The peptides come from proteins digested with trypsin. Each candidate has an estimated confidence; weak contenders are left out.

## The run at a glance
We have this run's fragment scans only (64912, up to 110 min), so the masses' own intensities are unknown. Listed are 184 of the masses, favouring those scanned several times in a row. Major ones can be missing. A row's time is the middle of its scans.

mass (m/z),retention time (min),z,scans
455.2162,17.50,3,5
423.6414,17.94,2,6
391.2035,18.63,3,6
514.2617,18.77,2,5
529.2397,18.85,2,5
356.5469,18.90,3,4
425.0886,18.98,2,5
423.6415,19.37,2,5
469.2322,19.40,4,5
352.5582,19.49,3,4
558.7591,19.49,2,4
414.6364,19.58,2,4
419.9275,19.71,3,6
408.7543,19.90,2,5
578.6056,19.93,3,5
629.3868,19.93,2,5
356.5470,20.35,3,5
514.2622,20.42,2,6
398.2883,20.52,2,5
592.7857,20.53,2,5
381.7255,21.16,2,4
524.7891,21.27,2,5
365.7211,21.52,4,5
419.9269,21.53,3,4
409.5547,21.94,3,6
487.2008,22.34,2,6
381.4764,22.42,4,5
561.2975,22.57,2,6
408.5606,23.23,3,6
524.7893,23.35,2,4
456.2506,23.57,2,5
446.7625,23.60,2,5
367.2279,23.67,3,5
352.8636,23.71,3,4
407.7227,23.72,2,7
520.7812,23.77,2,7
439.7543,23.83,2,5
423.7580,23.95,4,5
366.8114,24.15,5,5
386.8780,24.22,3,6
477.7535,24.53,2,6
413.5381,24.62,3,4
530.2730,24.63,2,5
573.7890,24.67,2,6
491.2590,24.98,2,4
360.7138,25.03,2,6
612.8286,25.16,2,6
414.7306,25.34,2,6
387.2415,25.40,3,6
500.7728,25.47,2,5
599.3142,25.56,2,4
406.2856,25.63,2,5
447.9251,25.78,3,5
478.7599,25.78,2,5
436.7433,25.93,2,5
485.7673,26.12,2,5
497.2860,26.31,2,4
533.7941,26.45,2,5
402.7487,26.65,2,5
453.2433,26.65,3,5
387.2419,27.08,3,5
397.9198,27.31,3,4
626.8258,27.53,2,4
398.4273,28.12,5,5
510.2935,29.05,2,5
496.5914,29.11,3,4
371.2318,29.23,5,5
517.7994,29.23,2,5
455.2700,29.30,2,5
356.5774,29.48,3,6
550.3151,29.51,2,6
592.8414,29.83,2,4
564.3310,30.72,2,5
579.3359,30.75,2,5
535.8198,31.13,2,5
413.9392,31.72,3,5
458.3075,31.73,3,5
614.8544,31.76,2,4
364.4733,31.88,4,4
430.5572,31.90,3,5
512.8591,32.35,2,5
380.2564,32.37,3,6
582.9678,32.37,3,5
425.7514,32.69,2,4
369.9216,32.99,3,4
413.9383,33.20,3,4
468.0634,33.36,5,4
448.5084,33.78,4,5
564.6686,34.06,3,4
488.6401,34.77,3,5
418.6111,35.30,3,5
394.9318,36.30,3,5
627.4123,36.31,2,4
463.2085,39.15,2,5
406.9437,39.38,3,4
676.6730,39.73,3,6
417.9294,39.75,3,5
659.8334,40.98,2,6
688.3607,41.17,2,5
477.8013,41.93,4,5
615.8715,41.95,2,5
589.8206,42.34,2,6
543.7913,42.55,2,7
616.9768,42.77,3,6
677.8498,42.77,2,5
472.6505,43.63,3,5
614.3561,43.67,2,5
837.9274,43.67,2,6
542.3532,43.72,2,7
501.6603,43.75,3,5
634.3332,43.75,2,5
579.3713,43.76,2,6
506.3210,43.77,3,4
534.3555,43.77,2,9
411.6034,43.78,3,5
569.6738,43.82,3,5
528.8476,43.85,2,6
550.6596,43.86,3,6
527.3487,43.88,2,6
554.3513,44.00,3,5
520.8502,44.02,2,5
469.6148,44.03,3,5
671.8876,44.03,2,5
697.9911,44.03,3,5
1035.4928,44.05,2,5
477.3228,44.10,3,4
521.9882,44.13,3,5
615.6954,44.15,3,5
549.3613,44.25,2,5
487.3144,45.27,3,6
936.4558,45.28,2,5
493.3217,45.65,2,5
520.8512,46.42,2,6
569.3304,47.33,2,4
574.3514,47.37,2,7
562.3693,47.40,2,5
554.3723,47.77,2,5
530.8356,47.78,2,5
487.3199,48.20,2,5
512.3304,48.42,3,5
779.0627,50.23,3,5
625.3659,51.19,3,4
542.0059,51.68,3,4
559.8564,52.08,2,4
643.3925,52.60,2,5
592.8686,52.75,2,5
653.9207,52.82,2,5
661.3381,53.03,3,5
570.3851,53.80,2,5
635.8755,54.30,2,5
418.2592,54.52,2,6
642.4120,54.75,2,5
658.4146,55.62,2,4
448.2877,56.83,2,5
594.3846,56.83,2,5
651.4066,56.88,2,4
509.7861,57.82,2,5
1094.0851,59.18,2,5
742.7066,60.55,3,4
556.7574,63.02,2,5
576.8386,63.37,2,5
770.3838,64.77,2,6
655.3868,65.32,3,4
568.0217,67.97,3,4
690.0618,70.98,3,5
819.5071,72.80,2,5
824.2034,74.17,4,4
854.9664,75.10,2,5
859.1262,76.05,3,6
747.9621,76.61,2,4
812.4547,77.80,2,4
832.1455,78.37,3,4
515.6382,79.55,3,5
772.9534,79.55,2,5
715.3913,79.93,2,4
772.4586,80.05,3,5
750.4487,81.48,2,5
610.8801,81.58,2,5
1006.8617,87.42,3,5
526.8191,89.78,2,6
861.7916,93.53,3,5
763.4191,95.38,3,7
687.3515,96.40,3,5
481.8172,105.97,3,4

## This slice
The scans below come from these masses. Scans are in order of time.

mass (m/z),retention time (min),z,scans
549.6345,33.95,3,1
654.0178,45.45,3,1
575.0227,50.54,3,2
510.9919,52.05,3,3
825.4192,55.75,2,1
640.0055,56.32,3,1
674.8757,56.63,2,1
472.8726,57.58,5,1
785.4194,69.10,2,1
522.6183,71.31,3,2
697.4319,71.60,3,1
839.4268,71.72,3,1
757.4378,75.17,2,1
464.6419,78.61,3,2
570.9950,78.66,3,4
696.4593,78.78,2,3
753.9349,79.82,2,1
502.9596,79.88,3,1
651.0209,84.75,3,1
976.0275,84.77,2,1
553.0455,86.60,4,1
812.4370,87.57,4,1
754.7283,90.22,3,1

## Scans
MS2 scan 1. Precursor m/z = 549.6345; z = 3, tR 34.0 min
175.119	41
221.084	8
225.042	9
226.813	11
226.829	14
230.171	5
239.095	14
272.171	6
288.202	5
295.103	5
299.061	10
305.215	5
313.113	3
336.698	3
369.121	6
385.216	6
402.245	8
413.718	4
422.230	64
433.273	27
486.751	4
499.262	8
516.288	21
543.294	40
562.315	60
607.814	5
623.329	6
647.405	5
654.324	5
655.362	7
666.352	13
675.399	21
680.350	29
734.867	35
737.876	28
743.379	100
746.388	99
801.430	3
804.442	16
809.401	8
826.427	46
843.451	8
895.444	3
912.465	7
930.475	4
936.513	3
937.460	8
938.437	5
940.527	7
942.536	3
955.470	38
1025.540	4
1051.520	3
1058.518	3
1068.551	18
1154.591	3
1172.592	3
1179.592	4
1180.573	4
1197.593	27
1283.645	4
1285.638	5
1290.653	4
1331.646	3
Interpreted peaks:
m/z 175.119: y1
m/z 288.202: y2
m/z 305.215: whole tag
m/z 336.698: y5++
m/z 385.216: y3-NH3
m/z 402.245: y3
m/z 413.718: y7-NH3++
m/z 422.230: y7++
m/z 433.273: b1
m/z 486.751: y8++
m/z 499.262: y4-NH3
m/z 516.288: y4
m/z 543.294: y9++
m/z 562.315: b2
m/z 607.814: y10++
m/z 623.329: b8++
m/z 647.405: a3
m/z 655.362: y5-NH3
m/z 675.399: b3
m/z 680.350: b9++
m/z 804.442: b4
m/z 826.427: y7-NH3
m/z 843.451: y7
m/z 955.470: y8-NH3
m/z 1068.551: y9-NH3
m/z 1197.593: y10-NH3
Best hit: [+304.2071]-QELEGNRNNLR - 99%

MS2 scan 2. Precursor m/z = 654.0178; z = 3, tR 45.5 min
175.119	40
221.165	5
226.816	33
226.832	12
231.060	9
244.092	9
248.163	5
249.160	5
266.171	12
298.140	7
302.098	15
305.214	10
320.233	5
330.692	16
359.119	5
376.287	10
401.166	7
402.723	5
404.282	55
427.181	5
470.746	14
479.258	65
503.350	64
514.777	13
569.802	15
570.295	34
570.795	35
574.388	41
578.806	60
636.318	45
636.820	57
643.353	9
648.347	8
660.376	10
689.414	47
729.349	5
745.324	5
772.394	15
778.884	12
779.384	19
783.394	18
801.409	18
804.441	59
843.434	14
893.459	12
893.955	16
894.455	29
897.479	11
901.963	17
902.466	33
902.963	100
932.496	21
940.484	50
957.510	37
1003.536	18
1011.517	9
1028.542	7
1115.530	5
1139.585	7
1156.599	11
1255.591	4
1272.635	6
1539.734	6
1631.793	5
Interpreted peaks:
m/z 175.119: y1
m/z 231.060: int. DD
m/z 244.092: int. DQ
m/z 266.171: y4++
m/z 298.140: int. PAE
m/z 302.098: int. ADD
m/z 305.214: whole tag
m/z 330.692: y5++
m/z 359.119: int. DDQ
m/z 376.287: a1
m/z 401.166: int. VADD
m/z 404.282: b1
m/z 427.181: int. PAEQ[+0.9840]
m/z 470.746: y8-NH3++
m/z 479.258: y8++
m/z 503.350: b2
m/z 514.777: y9++
m/z 569.802: y10-H2O++
m/z 570.295: y10-NH3++
m/z 570.795: y10-NH3++ iso1
m/z 574.388: b3
m/z 578.806: y10++
m/z 636.318: y11++
m/z 636.820: y11++ iso1
m/z 643.353: y5-NH3
m/z 648.347: prec-NH3+++
m/z 660.376: y5
m/z 689.414: b4
m/z 729.349: y13++
m/z 772.394: y6-NH3
m/z 778.884: y14++
m/z 779.384: y14++ iso1
m/z 804.441: b5
m/z 843.434: y7-NH3
m/z 893.459: b14++
m/z 893.955: b14++ iso1
m/z 894.455: b14++ iso2
m/z 932.496: b6
m/z 940.484: y8-NH3
m/z 957.510: y8
m/z 1003.536: b7
m/z 1011.517: y9-NH3
m/z 1028.542: y9
m/z 1139.585: y10-NH3
m/z 1156.599: y10
m/z 1539.734: y14-NH3
Best hit: [+304.2071]-VVADDQAPAEQ[+0.9840]SLRR - 95%

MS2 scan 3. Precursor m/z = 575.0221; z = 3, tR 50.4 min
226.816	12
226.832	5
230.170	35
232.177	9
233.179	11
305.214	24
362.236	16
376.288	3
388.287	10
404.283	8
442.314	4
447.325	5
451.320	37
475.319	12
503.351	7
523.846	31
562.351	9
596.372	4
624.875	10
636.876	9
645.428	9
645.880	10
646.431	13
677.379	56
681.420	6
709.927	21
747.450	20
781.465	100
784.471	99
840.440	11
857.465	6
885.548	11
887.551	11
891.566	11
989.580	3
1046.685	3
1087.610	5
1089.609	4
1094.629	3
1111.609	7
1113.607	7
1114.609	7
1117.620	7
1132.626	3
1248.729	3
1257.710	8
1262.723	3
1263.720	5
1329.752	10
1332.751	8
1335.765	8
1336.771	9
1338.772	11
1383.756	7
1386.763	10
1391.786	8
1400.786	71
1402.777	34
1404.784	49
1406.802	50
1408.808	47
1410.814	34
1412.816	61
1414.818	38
Interpreted peaks:
m/z 305.214: whole tag
m/z 362.236: b1
m/z 442.314: y2++
m/z 447.325: a2
m/z 451.320: y1
m/z 475.319: b2
m/z 523.846: y3++
m/z 562.351: b3
m/z 624.875: y5++
m/z 636.876: b6++
m/z 677.379: b4
m/z 681.420: y6++
m/z 840.440: b5
m/z 1046.685: y3
Best hit: [+304.2071]-GLSDYK[+304.2071]K[+304.2071] - 99%

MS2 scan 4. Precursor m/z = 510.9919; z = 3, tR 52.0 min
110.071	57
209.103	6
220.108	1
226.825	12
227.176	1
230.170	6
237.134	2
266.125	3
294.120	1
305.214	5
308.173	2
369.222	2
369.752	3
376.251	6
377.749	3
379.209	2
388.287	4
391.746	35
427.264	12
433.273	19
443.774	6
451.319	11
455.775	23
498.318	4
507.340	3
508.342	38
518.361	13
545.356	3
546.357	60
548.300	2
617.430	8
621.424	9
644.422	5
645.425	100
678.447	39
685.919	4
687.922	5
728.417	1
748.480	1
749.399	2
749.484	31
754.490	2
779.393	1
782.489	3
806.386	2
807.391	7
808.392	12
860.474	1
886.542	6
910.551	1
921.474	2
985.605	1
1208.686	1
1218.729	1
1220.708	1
Interpreted peaks:
m/z 110.071: imm H
m/z 209.103: int. HA
m/z 237.134: int. VH
m/z 266.125: int. HAG
m/z 305.214: whole tag
m/z 308.173: int. VHA
m/z 376.251: b1
m/z 379.209: int. HAGI
m/z 391.746: b5++
m/z 427.264: b6++
m/z 433.273: b2
m/z 443.774: y6++
m/z 451.319: y1
m/z 455.775: b7++
m/z 508.342: y2
m/z 518.361: a3
m/z 546.357: b3
m/z 617.430: a4
m/z 621.424: y3
m/z 645.425: b4
m/z 678.447: y4
m/z 749.484: y5
m/z 754.490: a5
m/z 782.489: b5
m/z 886.542: y6
m/z 985.605: y7
Best hit: [+304.2071]-AGIVHAGIGK[+304.2071] - 99%

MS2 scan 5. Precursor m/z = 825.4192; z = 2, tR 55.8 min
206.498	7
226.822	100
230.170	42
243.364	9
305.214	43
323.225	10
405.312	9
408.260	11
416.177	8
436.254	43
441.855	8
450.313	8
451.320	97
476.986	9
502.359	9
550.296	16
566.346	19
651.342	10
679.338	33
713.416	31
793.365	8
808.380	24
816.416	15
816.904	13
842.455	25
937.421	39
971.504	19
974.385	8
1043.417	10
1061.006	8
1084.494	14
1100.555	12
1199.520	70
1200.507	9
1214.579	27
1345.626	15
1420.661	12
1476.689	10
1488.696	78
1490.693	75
Interpreted peaks:
m/z 305.214: whole tag
m/z 408.260: a1
m/z 436.254: b1
m/z 451.320: y1
m/z 550.296: b2
m/z 566.346: y2
m/z 651.342: a3
m/z 679.338: b3
m/z 713.416: y3
m/z 808.380: b4
m/z 816.416: prec-H2O++
m/z 816.904: prec-NH3++
m/z 842.455: y4
m/z 937.421: b5
m/z 971.504: y5
m/z 1084.494: b6
m/z 1199.520: b7
m/z 1214.579: y7
Best hit: [+304.2071]-MNEEEFDK[+304.2071] - 99%

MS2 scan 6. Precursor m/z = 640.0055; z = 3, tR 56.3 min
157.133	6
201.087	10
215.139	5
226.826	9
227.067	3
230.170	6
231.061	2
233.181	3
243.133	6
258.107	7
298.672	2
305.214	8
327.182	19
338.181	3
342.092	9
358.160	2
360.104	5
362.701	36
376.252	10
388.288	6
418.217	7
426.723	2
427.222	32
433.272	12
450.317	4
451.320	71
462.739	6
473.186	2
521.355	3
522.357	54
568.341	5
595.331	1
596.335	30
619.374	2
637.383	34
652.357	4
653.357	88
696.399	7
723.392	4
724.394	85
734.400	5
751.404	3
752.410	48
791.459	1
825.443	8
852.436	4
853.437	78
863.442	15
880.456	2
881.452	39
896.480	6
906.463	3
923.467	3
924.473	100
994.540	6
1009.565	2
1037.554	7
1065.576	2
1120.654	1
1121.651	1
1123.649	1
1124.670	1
Interpreted peaks:
m/z 201.087: int. AE
m/z 215.139: int. IE-CO
m/z 231.061: int. DD
m/z 243.133: int. IE
m/z 258.107: int. GAE
m/z 305.214: whole tag
m/z 342.092: int. EDD-H2O
m/z 358.160: int. IED
m/z 360.104: int. EDD
m/z 376.252: b1
m/z 433.272: b2
m/z 451.320: y1
m/z 473.186: int. IEDD
m/z 522.357: y2
m/z 568.341: a3
m/z 596.335: b3
m/z 619.374: y3-H2O
m/z 637.383: y3
m/z 653.357: b4
m/z 696.399: a5
m/z 724.394: b5
m/z 734.400: y4-H2O
m/z 752.410: y4
m/z 825.443: a6
m/z 853.437: b6
m/z 863.442: y5-H2O
m/z 881.452: y5
m/z 896.480: a7
m/z 906.463: b7-H2O
m/z 924.473: b7
m/z 994.540: y6
m/z 1009.565: a8
m/z 1037.554: b8
m/z 1065.576: y7
Best hit: [+304.2071]-AGYGAEAIEDDAK[+304.2071] - 99%

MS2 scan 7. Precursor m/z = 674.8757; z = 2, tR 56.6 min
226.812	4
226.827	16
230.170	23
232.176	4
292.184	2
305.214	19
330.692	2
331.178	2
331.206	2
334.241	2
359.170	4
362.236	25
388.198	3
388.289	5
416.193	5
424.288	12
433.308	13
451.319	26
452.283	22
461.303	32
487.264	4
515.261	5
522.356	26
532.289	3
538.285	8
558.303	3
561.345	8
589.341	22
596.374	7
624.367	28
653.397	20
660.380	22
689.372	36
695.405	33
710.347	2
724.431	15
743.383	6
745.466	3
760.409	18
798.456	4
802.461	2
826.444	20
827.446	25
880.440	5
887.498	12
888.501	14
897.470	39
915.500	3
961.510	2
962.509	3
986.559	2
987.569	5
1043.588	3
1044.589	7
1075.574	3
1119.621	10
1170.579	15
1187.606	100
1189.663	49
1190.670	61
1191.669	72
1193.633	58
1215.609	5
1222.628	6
Interpreted peaks:
m/z 305.214: whole tag
m/z 331.206: y3
m/z 424.288: a1
m/z 452.283: b1
m/z 538.285: b8++
m/z 561.345: a2
m/z 589.341: b2
m/z 660.380: b3
m/z 689.372: y7
m/z 743.383: y8-NH3
m/z 760.409: y8
m/z 880.440: y9-NH3
m/z 897.470: y9
m/z 1075.574: b8
Best hit: [+304.2071]-FHAPGGFGVR - 99%
Probable co-eluting peptide: [+304.2071]-GVYAMAK[+304.2071], charge 2, m/z 674.40; its peaks: y1 451.319, b2 461.303, y2 522.356, b3 624.367, y3 653.397, b4 695.405, y4 724.431, b5 826.444, y5 887.498, y6 986.559

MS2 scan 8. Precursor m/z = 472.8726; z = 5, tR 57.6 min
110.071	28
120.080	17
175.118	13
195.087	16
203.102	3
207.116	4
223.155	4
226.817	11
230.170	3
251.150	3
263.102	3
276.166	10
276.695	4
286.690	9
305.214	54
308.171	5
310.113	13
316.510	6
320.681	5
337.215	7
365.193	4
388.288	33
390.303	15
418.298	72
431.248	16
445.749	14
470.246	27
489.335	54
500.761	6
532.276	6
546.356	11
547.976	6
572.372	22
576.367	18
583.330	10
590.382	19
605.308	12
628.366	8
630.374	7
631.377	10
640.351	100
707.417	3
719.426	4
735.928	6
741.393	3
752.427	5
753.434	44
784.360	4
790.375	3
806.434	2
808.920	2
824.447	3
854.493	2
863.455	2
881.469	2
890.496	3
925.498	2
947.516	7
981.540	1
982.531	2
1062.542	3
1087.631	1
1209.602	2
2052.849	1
Interpreted peaks:
m/z 110.071: imm H
m/z 120.080: imm F
m/z 175.118: y1
m/z 195.087: int. GH
m/z 207.116: y3++
m/z 223.155: int. HI-CO
m/z 251.150: int. HI
m/z 263.102: int. FD
m/z 276.166: y2
m/z 305.214: whole tag
m/z 308.171: int. GHI
m/z 310.113: int. DGH
m/z 316.510: y9+++
m/z 320.681: y6++
m/z 365.193: int. GHIG
m/z 390.303: a1
m/z 418.298: b1
m/z 445.749: y8++
m/z 470.246: y4
m/z 489.335: b2
m/z 547.976: y12+++
m/z 572.372: b3-H2O
m/z 576.367: b5++
m/z 583.330: y5
m/z 590.382: b3
m/z 605.308: y11++
m/z 640.351: y6
m/z 707.417: b7++
m/z 719.426: b4
m/z 735.928: b8++
m/z 752.427: int. K[+304.2071]FDG
m/z 753.434: y7
m/z 824.447: int. EK[+304.2071]FD
m/z 890.496: y8
m/z 947.516: y9
m/z 1062.542: y10
m/z 1209.602: y11
Best hit: [+304.2071]-LATEK[+304.2071]FDGHIGIGHTR - 99%

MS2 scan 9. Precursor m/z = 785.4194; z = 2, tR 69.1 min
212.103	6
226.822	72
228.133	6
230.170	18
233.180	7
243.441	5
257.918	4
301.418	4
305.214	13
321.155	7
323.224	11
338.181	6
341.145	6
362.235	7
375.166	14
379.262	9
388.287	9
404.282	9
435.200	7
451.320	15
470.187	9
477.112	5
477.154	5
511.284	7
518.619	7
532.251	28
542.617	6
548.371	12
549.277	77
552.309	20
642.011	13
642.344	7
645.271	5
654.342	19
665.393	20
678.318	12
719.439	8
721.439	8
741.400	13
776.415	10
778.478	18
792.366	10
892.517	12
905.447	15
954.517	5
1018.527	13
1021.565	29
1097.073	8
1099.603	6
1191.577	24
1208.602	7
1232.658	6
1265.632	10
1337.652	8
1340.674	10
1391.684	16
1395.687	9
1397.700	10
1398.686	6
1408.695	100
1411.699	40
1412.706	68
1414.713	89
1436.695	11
Interpreted peaks:
m/z 305.214: whole tag
m/z 321.155: y2-NH3
m/z 338.181: y2
m/z 341.145: int. NEP
m/z 362.235: b1
m/z 375.166: int. PNY
m/z 435.200: y3-NH3
m/z 532.251: y4-NH3
m/z 549.277: y4
m/z 552.309: b2
m/z 665.393: b3
m/z 678.318: y5
m/z 776.415: prec-H2O++
m/z 778.478: b4
m/z 792.366: y6
m/z 892.517: b5
m/z 905.447: y7
m/z 1018.527: y8
m/z 1021.565: b6
m/z 1191.577: y9-NH3
m/z 1208.602: y9
m/z 1232.658: b8
Best hit: [+304.2071]-GW[+3.9949]LLNEPNYR - 90%

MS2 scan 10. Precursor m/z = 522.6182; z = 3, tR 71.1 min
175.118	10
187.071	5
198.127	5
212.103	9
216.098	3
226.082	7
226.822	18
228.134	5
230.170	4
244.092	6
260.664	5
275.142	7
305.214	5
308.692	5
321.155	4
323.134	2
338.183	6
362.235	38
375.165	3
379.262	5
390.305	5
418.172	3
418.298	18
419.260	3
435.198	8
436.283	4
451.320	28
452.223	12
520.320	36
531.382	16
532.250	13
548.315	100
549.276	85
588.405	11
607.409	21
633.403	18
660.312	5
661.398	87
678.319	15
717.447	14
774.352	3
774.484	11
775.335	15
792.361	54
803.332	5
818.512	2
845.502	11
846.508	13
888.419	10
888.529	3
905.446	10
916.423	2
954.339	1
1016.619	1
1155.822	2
Relative to scan 9, this peptide measures about 3.99 Da lighter. Recurring here: scan 9's b1, y2, y4, y5, y6 and y7. Shifted by that mass: scan 9's b2 to 548.315, b3 to 661.398, b4 to 774.484, b5 to 888.529.
Interpreted peaks:
m/z 175.118: y1
m/z 212.103: int. PN
m/z 216.098: int. NE-CO
m/z 226.082: int. NE-H2O
m/z 228.134: int. LN
m/z 244.092: int. NE
m/z 275.142: y4++
m/z 305.214: whole tag
m/z 321.155: y2-NH3
m/z 338.183: y2
m/z 362.235: b1
m/z 375.165: int. PNY
m/z 435.198: y3-NH3
m/z 452.223: y3
m/z 520.320: a2
m/z 532.250: y4-NH3
m/z 548.315: b2
m/z 549.276: y4
m/z 633.403: a3
m/z 660.312: y5-H2O
m/z 661.398: b3
m/z 678.319: y5
m/z 774.352: y6-H2O
m/z 774.484: b4
m/z 775.335: y6-NH3
m/z 792.361: y6
m/z 888.419: y7-NH3
m/z 888.529: b5
m/z 905.446: y7
Best hit: [+304.2071]-GWLLNEPNYR - 99%
Probable co-eluting peptide: [+304.2071]-IIGEQLGVK[+304.2071], charge 3, m/z 522.34; its peaks: y1 451.320, b2 531.382, b3 588.405, y3 607.409, b4 717.447, b5 845.502

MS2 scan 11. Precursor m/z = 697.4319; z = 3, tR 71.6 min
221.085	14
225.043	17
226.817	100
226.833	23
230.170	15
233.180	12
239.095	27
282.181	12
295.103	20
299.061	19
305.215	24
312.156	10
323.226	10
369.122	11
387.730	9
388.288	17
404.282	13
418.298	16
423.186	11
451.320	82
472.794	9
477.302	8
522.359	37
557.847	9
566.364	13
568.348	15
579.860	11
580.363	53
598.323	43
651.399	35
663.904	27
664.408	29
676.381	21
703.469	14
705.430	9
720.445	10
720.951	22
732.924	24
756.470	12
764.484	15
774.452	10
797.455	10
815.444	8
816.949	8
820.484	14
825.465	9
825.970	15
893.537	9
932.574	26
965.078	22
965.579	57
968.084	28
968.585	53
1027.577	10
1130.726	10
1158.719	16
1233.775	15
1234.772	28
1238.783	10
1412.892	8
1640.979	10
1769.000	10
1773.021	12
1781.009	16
Interpreted peaks:
m/z 282.181: int. PAL
m/z 305.215: whole tag
m/z 418.298: b1
m/z 451.320: y1
m/z 472.794: b5++
m/z 579.860: b7++
m/z 580.363: y2
m/z 651.399: y3
m/z 663.904: b9++
m/z 664.408: b9++ iso1
m/z 720.445: b10++
m/z 764.484: y4
m/z 820.484: b12++
m/z 932.574: y6
m/z 1130.726: a7
m/z 1158.719: b7
Best hit: [+304.2071]-LLRQELTPALAEK[+304.2071] - 99%

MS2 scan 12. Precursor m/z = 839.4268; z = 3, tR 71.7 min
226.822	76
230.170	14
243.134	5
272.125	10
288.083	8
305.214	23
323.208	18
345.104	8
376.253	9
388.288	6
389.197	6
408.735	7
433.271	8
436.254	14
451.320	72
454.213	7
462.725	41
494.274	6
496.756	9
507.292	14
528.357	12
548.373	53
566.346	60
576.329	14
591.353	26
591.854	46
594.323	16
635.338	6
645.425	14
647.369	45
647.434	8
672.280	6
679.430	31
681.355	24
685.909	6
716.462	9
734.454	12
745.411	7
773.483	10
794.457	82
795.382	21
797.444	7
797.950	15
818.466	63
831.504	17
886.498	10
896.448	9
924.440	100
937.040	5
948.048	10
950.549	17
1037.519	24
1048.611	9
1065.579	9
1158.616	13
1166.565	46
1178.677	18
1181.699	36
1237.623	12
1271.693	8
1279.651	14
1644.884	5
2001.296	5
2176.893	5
Interpreted peaks:
m/z 243.134: int. EI
m/z 272.125: int. DGV
m/z 288.083: int. GDD
m/z 305.214: whole tag
m/z 345.104: int. GDDG
m/z 436.254: b1
m/z 451.320: y1
m/z 507.292: b2
m/z 566.346: y2
m/z 594.323: b3
m/z 679.430: y3
m/z 681.355: b4
m/z 794.457: y4
m/z 896.448: a6
m/z 924.440: b6
m/z 950.549: y6
m/z 1037.519: b7
m/z 1065.579: y7
m/z 1166.565: b8
m/z 1237.623: y9
m/z 1279.651: b9
Best hit: [+304.2071]-MASSNEIEIGDDGVDLDK[+304.2071] - 99%
Probable co-eluting peptide: [+304.2071]-QLVAGFQVEADK[+304.2071]ATK[+304.2071], charge 3, m/z 839.83; its peaks: b3 645.425, b4 716.462, b5 773.483, b7 1048.611

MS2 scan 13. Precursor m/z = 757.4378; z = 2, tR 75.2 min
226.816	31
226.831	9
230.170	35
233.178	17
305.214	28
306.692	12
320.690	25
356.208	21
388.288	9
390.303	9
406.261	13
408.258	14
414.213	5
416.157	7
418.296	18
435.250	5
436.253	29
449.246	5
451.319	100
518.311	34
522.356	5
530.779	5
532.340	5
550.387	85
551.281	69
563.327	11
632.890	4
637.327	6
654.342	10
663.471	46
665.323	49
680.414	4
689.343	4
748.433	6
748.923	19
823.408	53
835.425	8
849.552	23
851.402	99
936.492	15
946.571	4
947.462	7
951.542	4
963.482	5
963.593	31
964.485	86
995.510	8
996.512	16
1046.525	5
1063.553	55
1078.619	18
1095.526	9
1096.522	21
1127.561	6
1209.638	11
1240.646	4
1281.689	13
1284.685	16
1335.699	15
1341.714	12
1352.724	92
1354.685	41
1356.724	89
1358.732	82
Interpreted peaks:
m/z 305.214: whole tag
m/z 408.258: a1
m/z 414.213: int. NWI
m/z 416.157: int. DNW
m/z 436.253: b1
m/z 451.319: y1
m/z 550.387: y2
m/z 551.281: b2
m/z 637.327: a3
m/z 663.471: y3
m/z 665.323: b3
m/z 748.433: prec-H2O++
m/z 748.923: prec-NH3++
m/z 823.408: a4
m/z 849.552: y4
m/z 851.402: b4
m/z 936.492: a5
m/z 946.571: y5-NH3
m/z 947.462: b5-NH3
m/z 963.593: y5
m/z 964.485: b5
m/z 1046.525: b6-NH3
m/z 1063.553: b6
m/z 1078.619: y6
Best hit: [+304.2071]-MDNWIVK[+304.2071] - 99%
Probable co-eluting peptide: [+304.2071]-LGGFGSGDMLVR, charge 2, m/z 756.91; its peaks: y4 518.311, b3 532.340, b8 995.510, y11 1095.526

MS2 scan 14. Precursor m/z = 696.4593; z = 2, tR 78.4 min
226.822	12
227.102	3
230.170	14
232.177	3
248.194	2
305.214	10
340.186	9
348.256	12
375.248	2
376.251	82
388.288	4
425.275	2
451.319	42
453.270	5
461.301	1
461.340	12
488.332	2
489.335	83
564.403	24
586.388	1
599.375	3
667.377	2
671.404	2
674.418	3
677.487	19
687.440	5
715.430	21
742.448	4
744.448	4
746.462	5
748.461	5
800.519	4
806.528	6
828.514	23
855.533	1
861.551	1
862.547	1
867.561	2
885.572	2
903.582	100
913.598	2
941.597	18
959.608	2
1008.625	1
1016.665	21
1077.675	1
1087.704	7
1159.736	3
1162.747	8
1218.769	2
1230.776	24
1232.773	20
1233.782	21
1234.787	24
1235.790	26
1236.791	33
Interpreted peaks:
m/z 227.102: int. PE
m/z 305.214: whole tag
m/z 340.186: int. LPE
m/z 348.256: a1
m/z 376.251: b1
m/z 451.319: y1
m/z 453.270: int. LPEL
m/z 461.340: a2
m/z 489.335: b2
m/z 564.403: y2
m/z 586.388: b3
m/z 677.487: y3
m/z 715.430: b4
m/z 800.519: a5
m/z 806.528: y4
m/z 828.514: b5
m/z 885.572: y5-H2O
m/z 903.582: y5
m/z 913.598: a6
m/z 941.597: b6
m/z 1016.665: y6
Best hit: [+304.2071]-ALPELLK[+304.2071] - 90%; [+304.2071]-ALPEIIK[+304.2071] - 5%
These differ only by I and L, which have the same mass.

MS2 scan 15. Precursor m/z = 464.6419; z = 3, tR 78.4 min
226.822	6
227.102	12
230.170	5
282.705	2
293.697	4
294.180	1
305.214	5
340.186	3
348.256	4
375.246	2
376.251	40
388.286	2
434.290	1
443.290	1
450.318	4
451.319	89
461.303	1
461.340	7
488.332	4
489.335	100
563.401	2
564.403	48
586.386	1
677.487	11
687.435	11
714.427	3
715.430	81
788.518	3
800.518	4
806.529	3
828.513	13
The same neutral mass as scan 14, in a different charge state and at about the same time. The peaks in common include scan 14's b2, b3, b4, b5, y1, y2, y3 and y4.
Interpreted peaks:
m/z 227.102: int. PE
m/z 282.705: y2++
m/z 305.214: whole tag
m/z 340.186: int. LPE
m/z 348.256: a1
m/z 376.251: b1
m/z 434.290: y1-NH3
m/z 443.290: y5-H2O++
m/z 451.319: y1
m/z 461.340: a2
m/z 489.335: b2
m/z 564.403: y2
m/z 586.386: b3
m/z 677.487: y3
m/z 687.435: a4
m/z 715.430: b4
m/z 788.518: y4-H2O
m/z 800.518: a5
m/z 806.529: y4
m/z 828.513: b5
Best hit: [+304.2071]-ALPELLK[+304.2071] - 90%; [+304.2071]-ALPEIIK[+304.2071] - 5%
These differ only by I and L, which have the same mass.

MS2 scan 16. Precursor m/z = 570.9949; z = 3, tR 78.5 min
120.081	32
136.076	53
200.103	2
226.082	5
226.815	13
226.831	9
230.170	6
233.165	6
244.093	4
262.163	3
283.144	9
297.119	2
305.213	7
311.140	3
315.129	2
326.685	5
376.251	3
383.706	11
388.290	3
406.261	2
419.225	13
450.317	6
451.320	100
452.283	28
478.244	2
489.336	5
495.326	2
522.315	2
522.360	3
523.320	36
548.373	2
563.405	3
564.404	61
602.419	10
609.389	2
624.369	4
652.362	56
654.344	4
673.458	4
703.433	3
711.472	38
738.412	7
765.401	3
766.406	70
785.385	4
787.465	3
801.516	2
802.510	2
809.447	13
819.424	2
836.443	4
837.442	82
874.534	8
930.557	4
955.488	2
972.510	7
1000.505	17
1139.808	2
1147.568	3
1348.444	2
Interpreted peaks:
m/z 120.081: imm F
m/z 136.076: imm Y
m/z 226.082: int. EN-H2O
m/z 244.093: int. EN
m/z 283.144: int. YF-CO
m/z 297.119: int. AEN-H2O
m/z 305.213: whole tag
m/z 311.140: int. YF
m/z 315.129: int. AEN
m/z 451.320: y1
m/z 452.283: b1
m/z 495.326: a2
m/z 523.320: b2
m/z 564.404: y2
m/z 624.369: a3
m/z 652.362: b3
m/z 711.472: y3
m/z 738.412: a4
m/z 766.406: b4
m/z 809.447: a5
m/z 819.424: b5-H2O
m/z 837.442: b5
m/z 874.534: y4
m/z 972.510: a6
m/z 1000.505: b6
m/z 1147.568: b7
Best hit: [+304.2071]-FAENAYFIK[+304.2071] - 99%

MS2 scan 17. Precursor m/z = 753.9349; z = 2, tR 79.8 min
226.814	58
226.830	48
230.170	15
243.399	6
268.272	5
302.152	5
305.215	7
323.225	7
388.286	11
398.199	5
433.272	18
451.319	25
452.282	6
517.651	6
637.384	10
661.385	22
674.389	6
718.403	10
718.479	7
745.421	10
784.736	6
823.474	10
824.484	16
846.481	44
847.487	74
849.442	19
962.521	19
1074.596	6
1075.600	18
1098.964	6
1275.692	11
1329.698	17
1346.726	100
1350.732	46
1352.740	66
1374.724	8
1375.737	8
Interpreted peaks:
m/z 302.152: int. GML
m/z 305.215: whole tag
m/z 433.272: b1
m/z 661.385: b3
m/z 718.403: b4
m/z 745.421: prec-NH3++
m/z 846.481: y8
m/z 849.442: b5
m/z 962.521: b6
m/z 1074.596: y10
m/z 1075.600: b7
Best hit: [+304.2071]-QIDGMLLLGSR - 99%

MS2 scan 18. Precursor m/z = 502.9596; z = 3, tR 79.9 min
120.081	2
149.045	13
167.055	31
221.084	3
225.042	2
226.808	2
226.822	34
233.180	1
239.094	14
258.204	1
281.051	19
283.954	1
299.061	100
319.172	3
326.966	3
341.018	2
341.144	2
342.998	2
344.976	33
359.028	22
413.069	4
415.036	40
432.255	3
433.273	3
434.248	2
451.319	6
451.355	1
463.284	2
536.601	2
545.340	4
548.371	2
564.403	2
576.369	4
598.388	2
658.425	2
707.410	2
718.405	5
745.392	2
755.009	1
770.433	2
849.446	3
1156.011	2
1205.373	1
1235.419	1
Same neutral mass as scan 17, in a different charge state and at about the same time. Recurring here: scan 17's b1, b4 and b5.
Interpreted peaks:
m/z 319.172: y3
m/z 432.255: y4
m/z 433.273: b1
m/z 545.340: y5
m/z 658.425: y6
m/z 718.405: b4
m/z 849.446: b5
Best hit: [+304.2071]-QIDGMLLLGSR - 90%

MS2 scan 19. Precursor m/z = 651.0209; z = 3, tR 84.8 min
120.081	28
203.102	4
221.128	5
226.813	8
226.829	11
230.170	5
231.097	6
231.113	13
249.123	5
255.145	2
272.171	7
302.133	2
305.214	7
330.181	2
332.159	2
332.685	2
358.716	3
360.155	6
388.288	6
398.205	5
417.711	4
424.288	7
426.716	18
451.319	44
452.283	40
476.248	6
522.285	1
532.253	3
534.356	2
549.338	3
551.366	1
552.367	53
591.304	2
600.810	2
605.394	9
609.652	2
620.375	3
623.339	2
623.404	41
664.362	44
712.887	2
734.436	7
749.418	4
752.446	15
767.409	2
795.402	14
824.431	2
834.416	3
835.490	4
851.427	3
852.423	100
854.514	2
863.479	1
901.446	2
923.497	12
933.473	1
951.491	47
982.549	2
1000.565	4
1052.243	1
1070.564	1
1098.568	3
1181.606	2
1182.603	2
Interpreted peaks:
m/z 120.081: imm F
m/z 203.102: int. TE-CO
m/z 221.128: int. FT-CO
m/z 231.097: int. TE
m/z 231.113: int. FT-H2O
m/z 249.123: int. FT
m/z 302.133: int. TEA
m/z 305.214: whole tag
m/z 424.288: a1
m/z 451.319: y1
m/z 452.283: b1
m/z 534.356: y2-H2O
m/z 549.338: b2
m/z 552.367: y2
m/z 605.394: y3-H2O
m/z 623.404: y3
m/z 664.362: b3
m/z 734.436: y4-H2O
m/z 752.446: y4
m/z 767.409: a4
m/z 795.402: b4
m/z 824.431: a5
m/z 834.416: b5-H2O
m/z 835.490: y5-H2O
m/z 852.423: b5
m/z 923.497: a6
m/z 933.473: b6-H2O
m/z 951.491: b6
m/z 982.549: y6-H2O
m/z 1000.565: y6
m/z 1070.564: a7
m/z 1098.568: b7
m/z 1181.606: b8-H2O
m/z 1182.603: b8-H2O iso1
Best hit: [+304.2071]-FPDMGVFTEATK[+304.2071] - 99%

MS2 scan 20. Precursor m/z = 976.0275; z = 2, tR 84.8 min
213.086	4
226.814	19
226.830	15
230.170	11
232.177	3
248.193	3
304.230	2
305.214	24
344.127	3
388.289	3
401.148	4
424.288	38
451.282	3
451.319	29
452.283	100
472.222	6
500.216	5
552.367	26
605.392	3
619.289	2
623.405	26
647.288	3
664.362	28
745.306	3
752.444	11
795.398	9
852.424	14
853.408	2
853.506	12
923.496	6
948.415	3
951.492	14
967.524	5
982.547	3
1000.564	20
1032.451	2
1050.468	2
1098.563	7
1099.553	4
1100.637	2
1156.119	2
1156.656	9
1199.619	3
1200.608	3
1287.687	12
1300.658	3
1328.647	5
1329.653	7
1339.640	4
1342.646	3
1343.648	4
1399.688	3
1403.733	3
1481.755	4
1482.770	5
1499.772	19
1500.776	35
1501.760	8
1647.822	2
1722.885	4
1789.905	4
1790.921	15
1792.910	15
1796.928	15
The same neutral mass as scan 19, in a different charge state and at about the same time. Shared peaks include scan 19's b5, b6, b7, y1, y2, y3, y4 and y6.
Interpreted peaks:
m/z 213.086: int. PD
m/z 305.214: whole tag
m/z 344.127: int. PDM
m/z 401.148: int. PDMG
m/z 424.288: a1
m/z 451.319: y1
m/z 452.283: b1
m/z 500.216: int. PDMGV
m/z 552.367: y2
m/z 605.392: y3-H2O
m/z 623.405: y3
m/z 647.288: int. PDMGVF
m/z 664.362: b3
m/z 752.444: y4
m/z 795.398: b4
m/z 852.424: b5
m/z 923.496: a6
m/z 951.492: b6
m/z 967.524: prec-NH3++
m/z 982.547: y6-H2O
m/z 1000.564: y6
m/z 1098.563: b7
m/z 1156.656: y8
m/z 1199.619: b8
m/z 1287.687: y9
m/z 1300.658: a9
m/z 1328.647: b9
m/z 1329.653: b9 iso1
m/z 1399.688: b10
m/z 1481.755: y11-H2O
m/z 1482.770: y11-H2O iso1
m/z 1499.772: y11
m/z 1500.776: y11 iso1
Best hit: [+304.2071]-FPDMGVFTEATK[+304.2071] - 99%

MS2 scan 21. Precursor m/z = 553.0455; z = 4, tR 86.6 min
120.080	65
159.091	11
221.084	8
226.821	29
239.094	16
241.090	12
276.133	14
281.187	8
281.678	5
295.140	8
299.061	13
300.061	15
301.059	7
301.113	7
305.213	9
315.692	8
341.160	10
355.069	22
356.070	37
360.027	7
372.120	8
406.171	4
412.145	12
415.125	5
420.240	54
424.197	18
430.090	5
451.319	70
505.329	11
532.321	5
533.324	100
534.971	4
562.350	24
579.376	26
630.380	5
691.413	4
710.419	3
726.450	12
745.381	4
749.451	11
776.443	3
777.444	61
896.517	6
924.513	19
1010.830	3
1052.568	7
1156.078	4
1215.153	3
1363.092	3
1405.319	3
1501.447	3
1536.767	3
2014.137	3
Interpreted peaks:
m/z 120.080: imm F
m/z 276.133: int. FQ
m/z 281.678: y2-NH3++
m/z 301.113: int. QN[+0.9840]G
m/z 305.213: whole tag
m/z 420.240: b1
m/z 451.319: y1
m/z 505.329: a2
m/z 533.324: b2
m/z 562.350: y2-NH3
m/z 579.376: y2
m/z 630.380: b3
m/z 726.450: y3
m/z 749.451: a4
m/z 777.444: b4
m/z 896.517: a5
m/z 924.513: b5
m/z 1052.568: b6
Best hit: [+304.2071]-DIPFFQQN[+0.9840]GMFQK[+304.2071] - 85%

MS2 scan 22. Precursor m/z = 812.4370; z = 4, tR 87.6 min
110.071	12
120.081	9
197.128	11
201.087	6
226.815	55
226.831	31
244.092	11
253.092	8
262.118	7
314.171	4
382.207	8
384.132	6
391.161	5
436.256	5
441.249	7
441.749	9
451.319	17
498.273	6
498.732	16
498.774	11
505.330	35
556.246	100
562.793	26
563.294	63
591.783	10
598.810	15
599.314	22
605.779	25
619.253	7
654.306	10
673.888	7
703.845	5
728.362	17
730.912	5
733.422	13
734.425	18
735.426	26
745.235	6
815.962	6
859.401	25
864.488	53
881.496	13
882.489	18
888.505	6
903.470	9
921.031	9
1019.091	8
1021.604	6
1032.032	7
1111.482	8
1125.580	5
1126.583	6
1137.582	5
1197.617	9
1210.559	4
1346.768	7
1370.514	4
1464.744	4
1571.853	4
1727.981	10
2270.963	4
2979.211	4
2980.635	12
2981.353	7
Interpreted peaks:
m/z 110.071: imm H
m/z 382.207: int. PGLN
m/z 384.132: int. MHD
m/z 436.256: b1
m/z 498.732: b5++
m/z 556.246: b6++
m/z 599.314: b2
m/z 605.779: b7++
m/z 654.306: b8++
m/z 673.888: y8++
m/z 703.845: b9++
m/z 728.362: b3
m/z 730.912: y9++
m/z 815.962: y11++
m/z 859.401: b4
m/z 864.488: y12++
m/z 921.031: y13++
m/z 1019.091: y15++
m/z 1021.604: y5
m/z 1111.482: b6
m/z 1210.559: b7
m/z 1346.768: y8
m/z 1727.981: y12
Best hit: [+304.2071]-MYEMHDVPVLPGLNPLDEVWK[+304.2071]R - 99%

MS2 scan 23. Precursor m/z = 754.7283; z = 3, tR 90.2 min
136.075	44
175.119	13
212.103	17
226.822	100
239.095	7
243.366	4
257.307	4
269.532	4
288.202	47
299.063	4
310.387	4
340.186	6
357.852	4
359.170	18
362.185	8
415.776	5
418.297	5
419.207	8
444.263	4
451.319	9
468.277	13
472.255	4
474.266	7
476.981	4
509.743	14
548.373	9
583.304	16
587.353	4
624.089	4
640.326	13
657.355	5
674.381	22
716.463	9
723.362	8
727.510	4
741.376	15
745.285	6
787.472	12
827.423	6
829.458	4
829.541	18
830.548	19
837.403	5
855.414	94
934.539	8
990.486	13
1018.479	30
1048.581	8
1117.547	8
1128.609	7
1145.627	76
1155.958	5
Interpreted peaks:
m/z 136.075: imm Y
m/z 175.119: y1
m/z 212.103: int. PN
m/z 288.202: y2
m/z 359.170: int. PNF
m/z 468.277: b1
m/z 472.255: int. PNFL
m/z 474.266: y4
m/z 583.304: b2
m/z 587.353: y5
m/z 640.326: b3
m/z 657.355: y6-NH3
m/z 674.381: y6
m/z 723.362: b4-H2O
m/z 741.376: b4
m/z 787.472: y7
m/z 827.423: a5
m/z 837.403: b5-H2O
m/z 855.414: b5
m/z 934.539: y8
m/z 990.486: a6
m/z 1018.479: b6
m/z 1048.581: y9
m/z 1117.547: b7
m/z 1128.609: y10-NH3
m/z 1145.627: y10
Best hit: [+304.2071]-YDGTNYVPNFLSLADIR - 99%

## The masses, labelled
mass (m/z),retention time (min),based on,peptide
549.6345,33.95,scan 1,[+304.2071]-QELEGNRNNLR
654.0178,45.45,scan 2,[+304.2071]-VVADDQAPAEQ[+0.9840]SLRR
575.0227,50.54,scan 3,[+304.2071]-GLSDYK[+304.2071]K[+304.2071]
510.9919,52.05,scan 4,[+304.2071]-AGIVHAGIGK[+304.2071]
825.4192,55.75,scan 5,[+304.2071]-MNEEEFDK[+304.2071]
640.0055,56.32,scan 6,[+304.2071]-AGYGAEAIEDDAK[+304.2071]
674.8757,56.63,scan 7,[+304.2071]-FHAPGGFGVR
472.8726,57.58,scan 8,[+304.2071]-LATEK[+304.2071]FDGHIGIGHTR
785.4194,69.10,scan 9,[+304.2071]-GW[+3.9949]LLNEPNYR
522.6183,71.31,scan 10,[+304.2071]-GWLLNEPNYR
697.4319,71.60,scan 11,[+304.2071]-LLRQELTPALAEK[+304.2071]
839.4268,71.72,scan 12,[+304.2071]-MASSNEIEIGDDGVDLDK[+304.2071]
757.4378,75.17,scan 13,[+304.2071]-MDNWIVK[+304.2071]
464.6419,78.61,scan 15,[+304.2071]-ALPELLK[+304.2071]
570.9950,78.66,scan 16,[+304.2071]-FAENAYFIK[+304.2071]
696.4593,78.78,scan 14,[+304.2071]-ALPELLK[+304.2071]
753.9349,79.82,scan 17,[+304.2071]-QIDGMLLLGSR
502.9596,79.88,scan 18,[+304.2071]-QIDGMLLLGSR
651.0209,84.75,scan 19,[+304.2071]-FPDMGVFTEATK[+304.2071]
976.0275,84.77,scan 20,[+304.2071]-FPDMGVFTEATK[+304.2071]
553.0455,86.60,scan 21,[+304.2071]-DIPFFQQN[+0.9840]GMFQK[+304.2071]
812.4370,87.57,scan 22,[+304.2071]-MYEMHDVPVLPGLNPLDEVWK[+304.2071]R
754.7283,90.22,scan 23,[+304.2071]-YDGTNYVPNFLSLADIR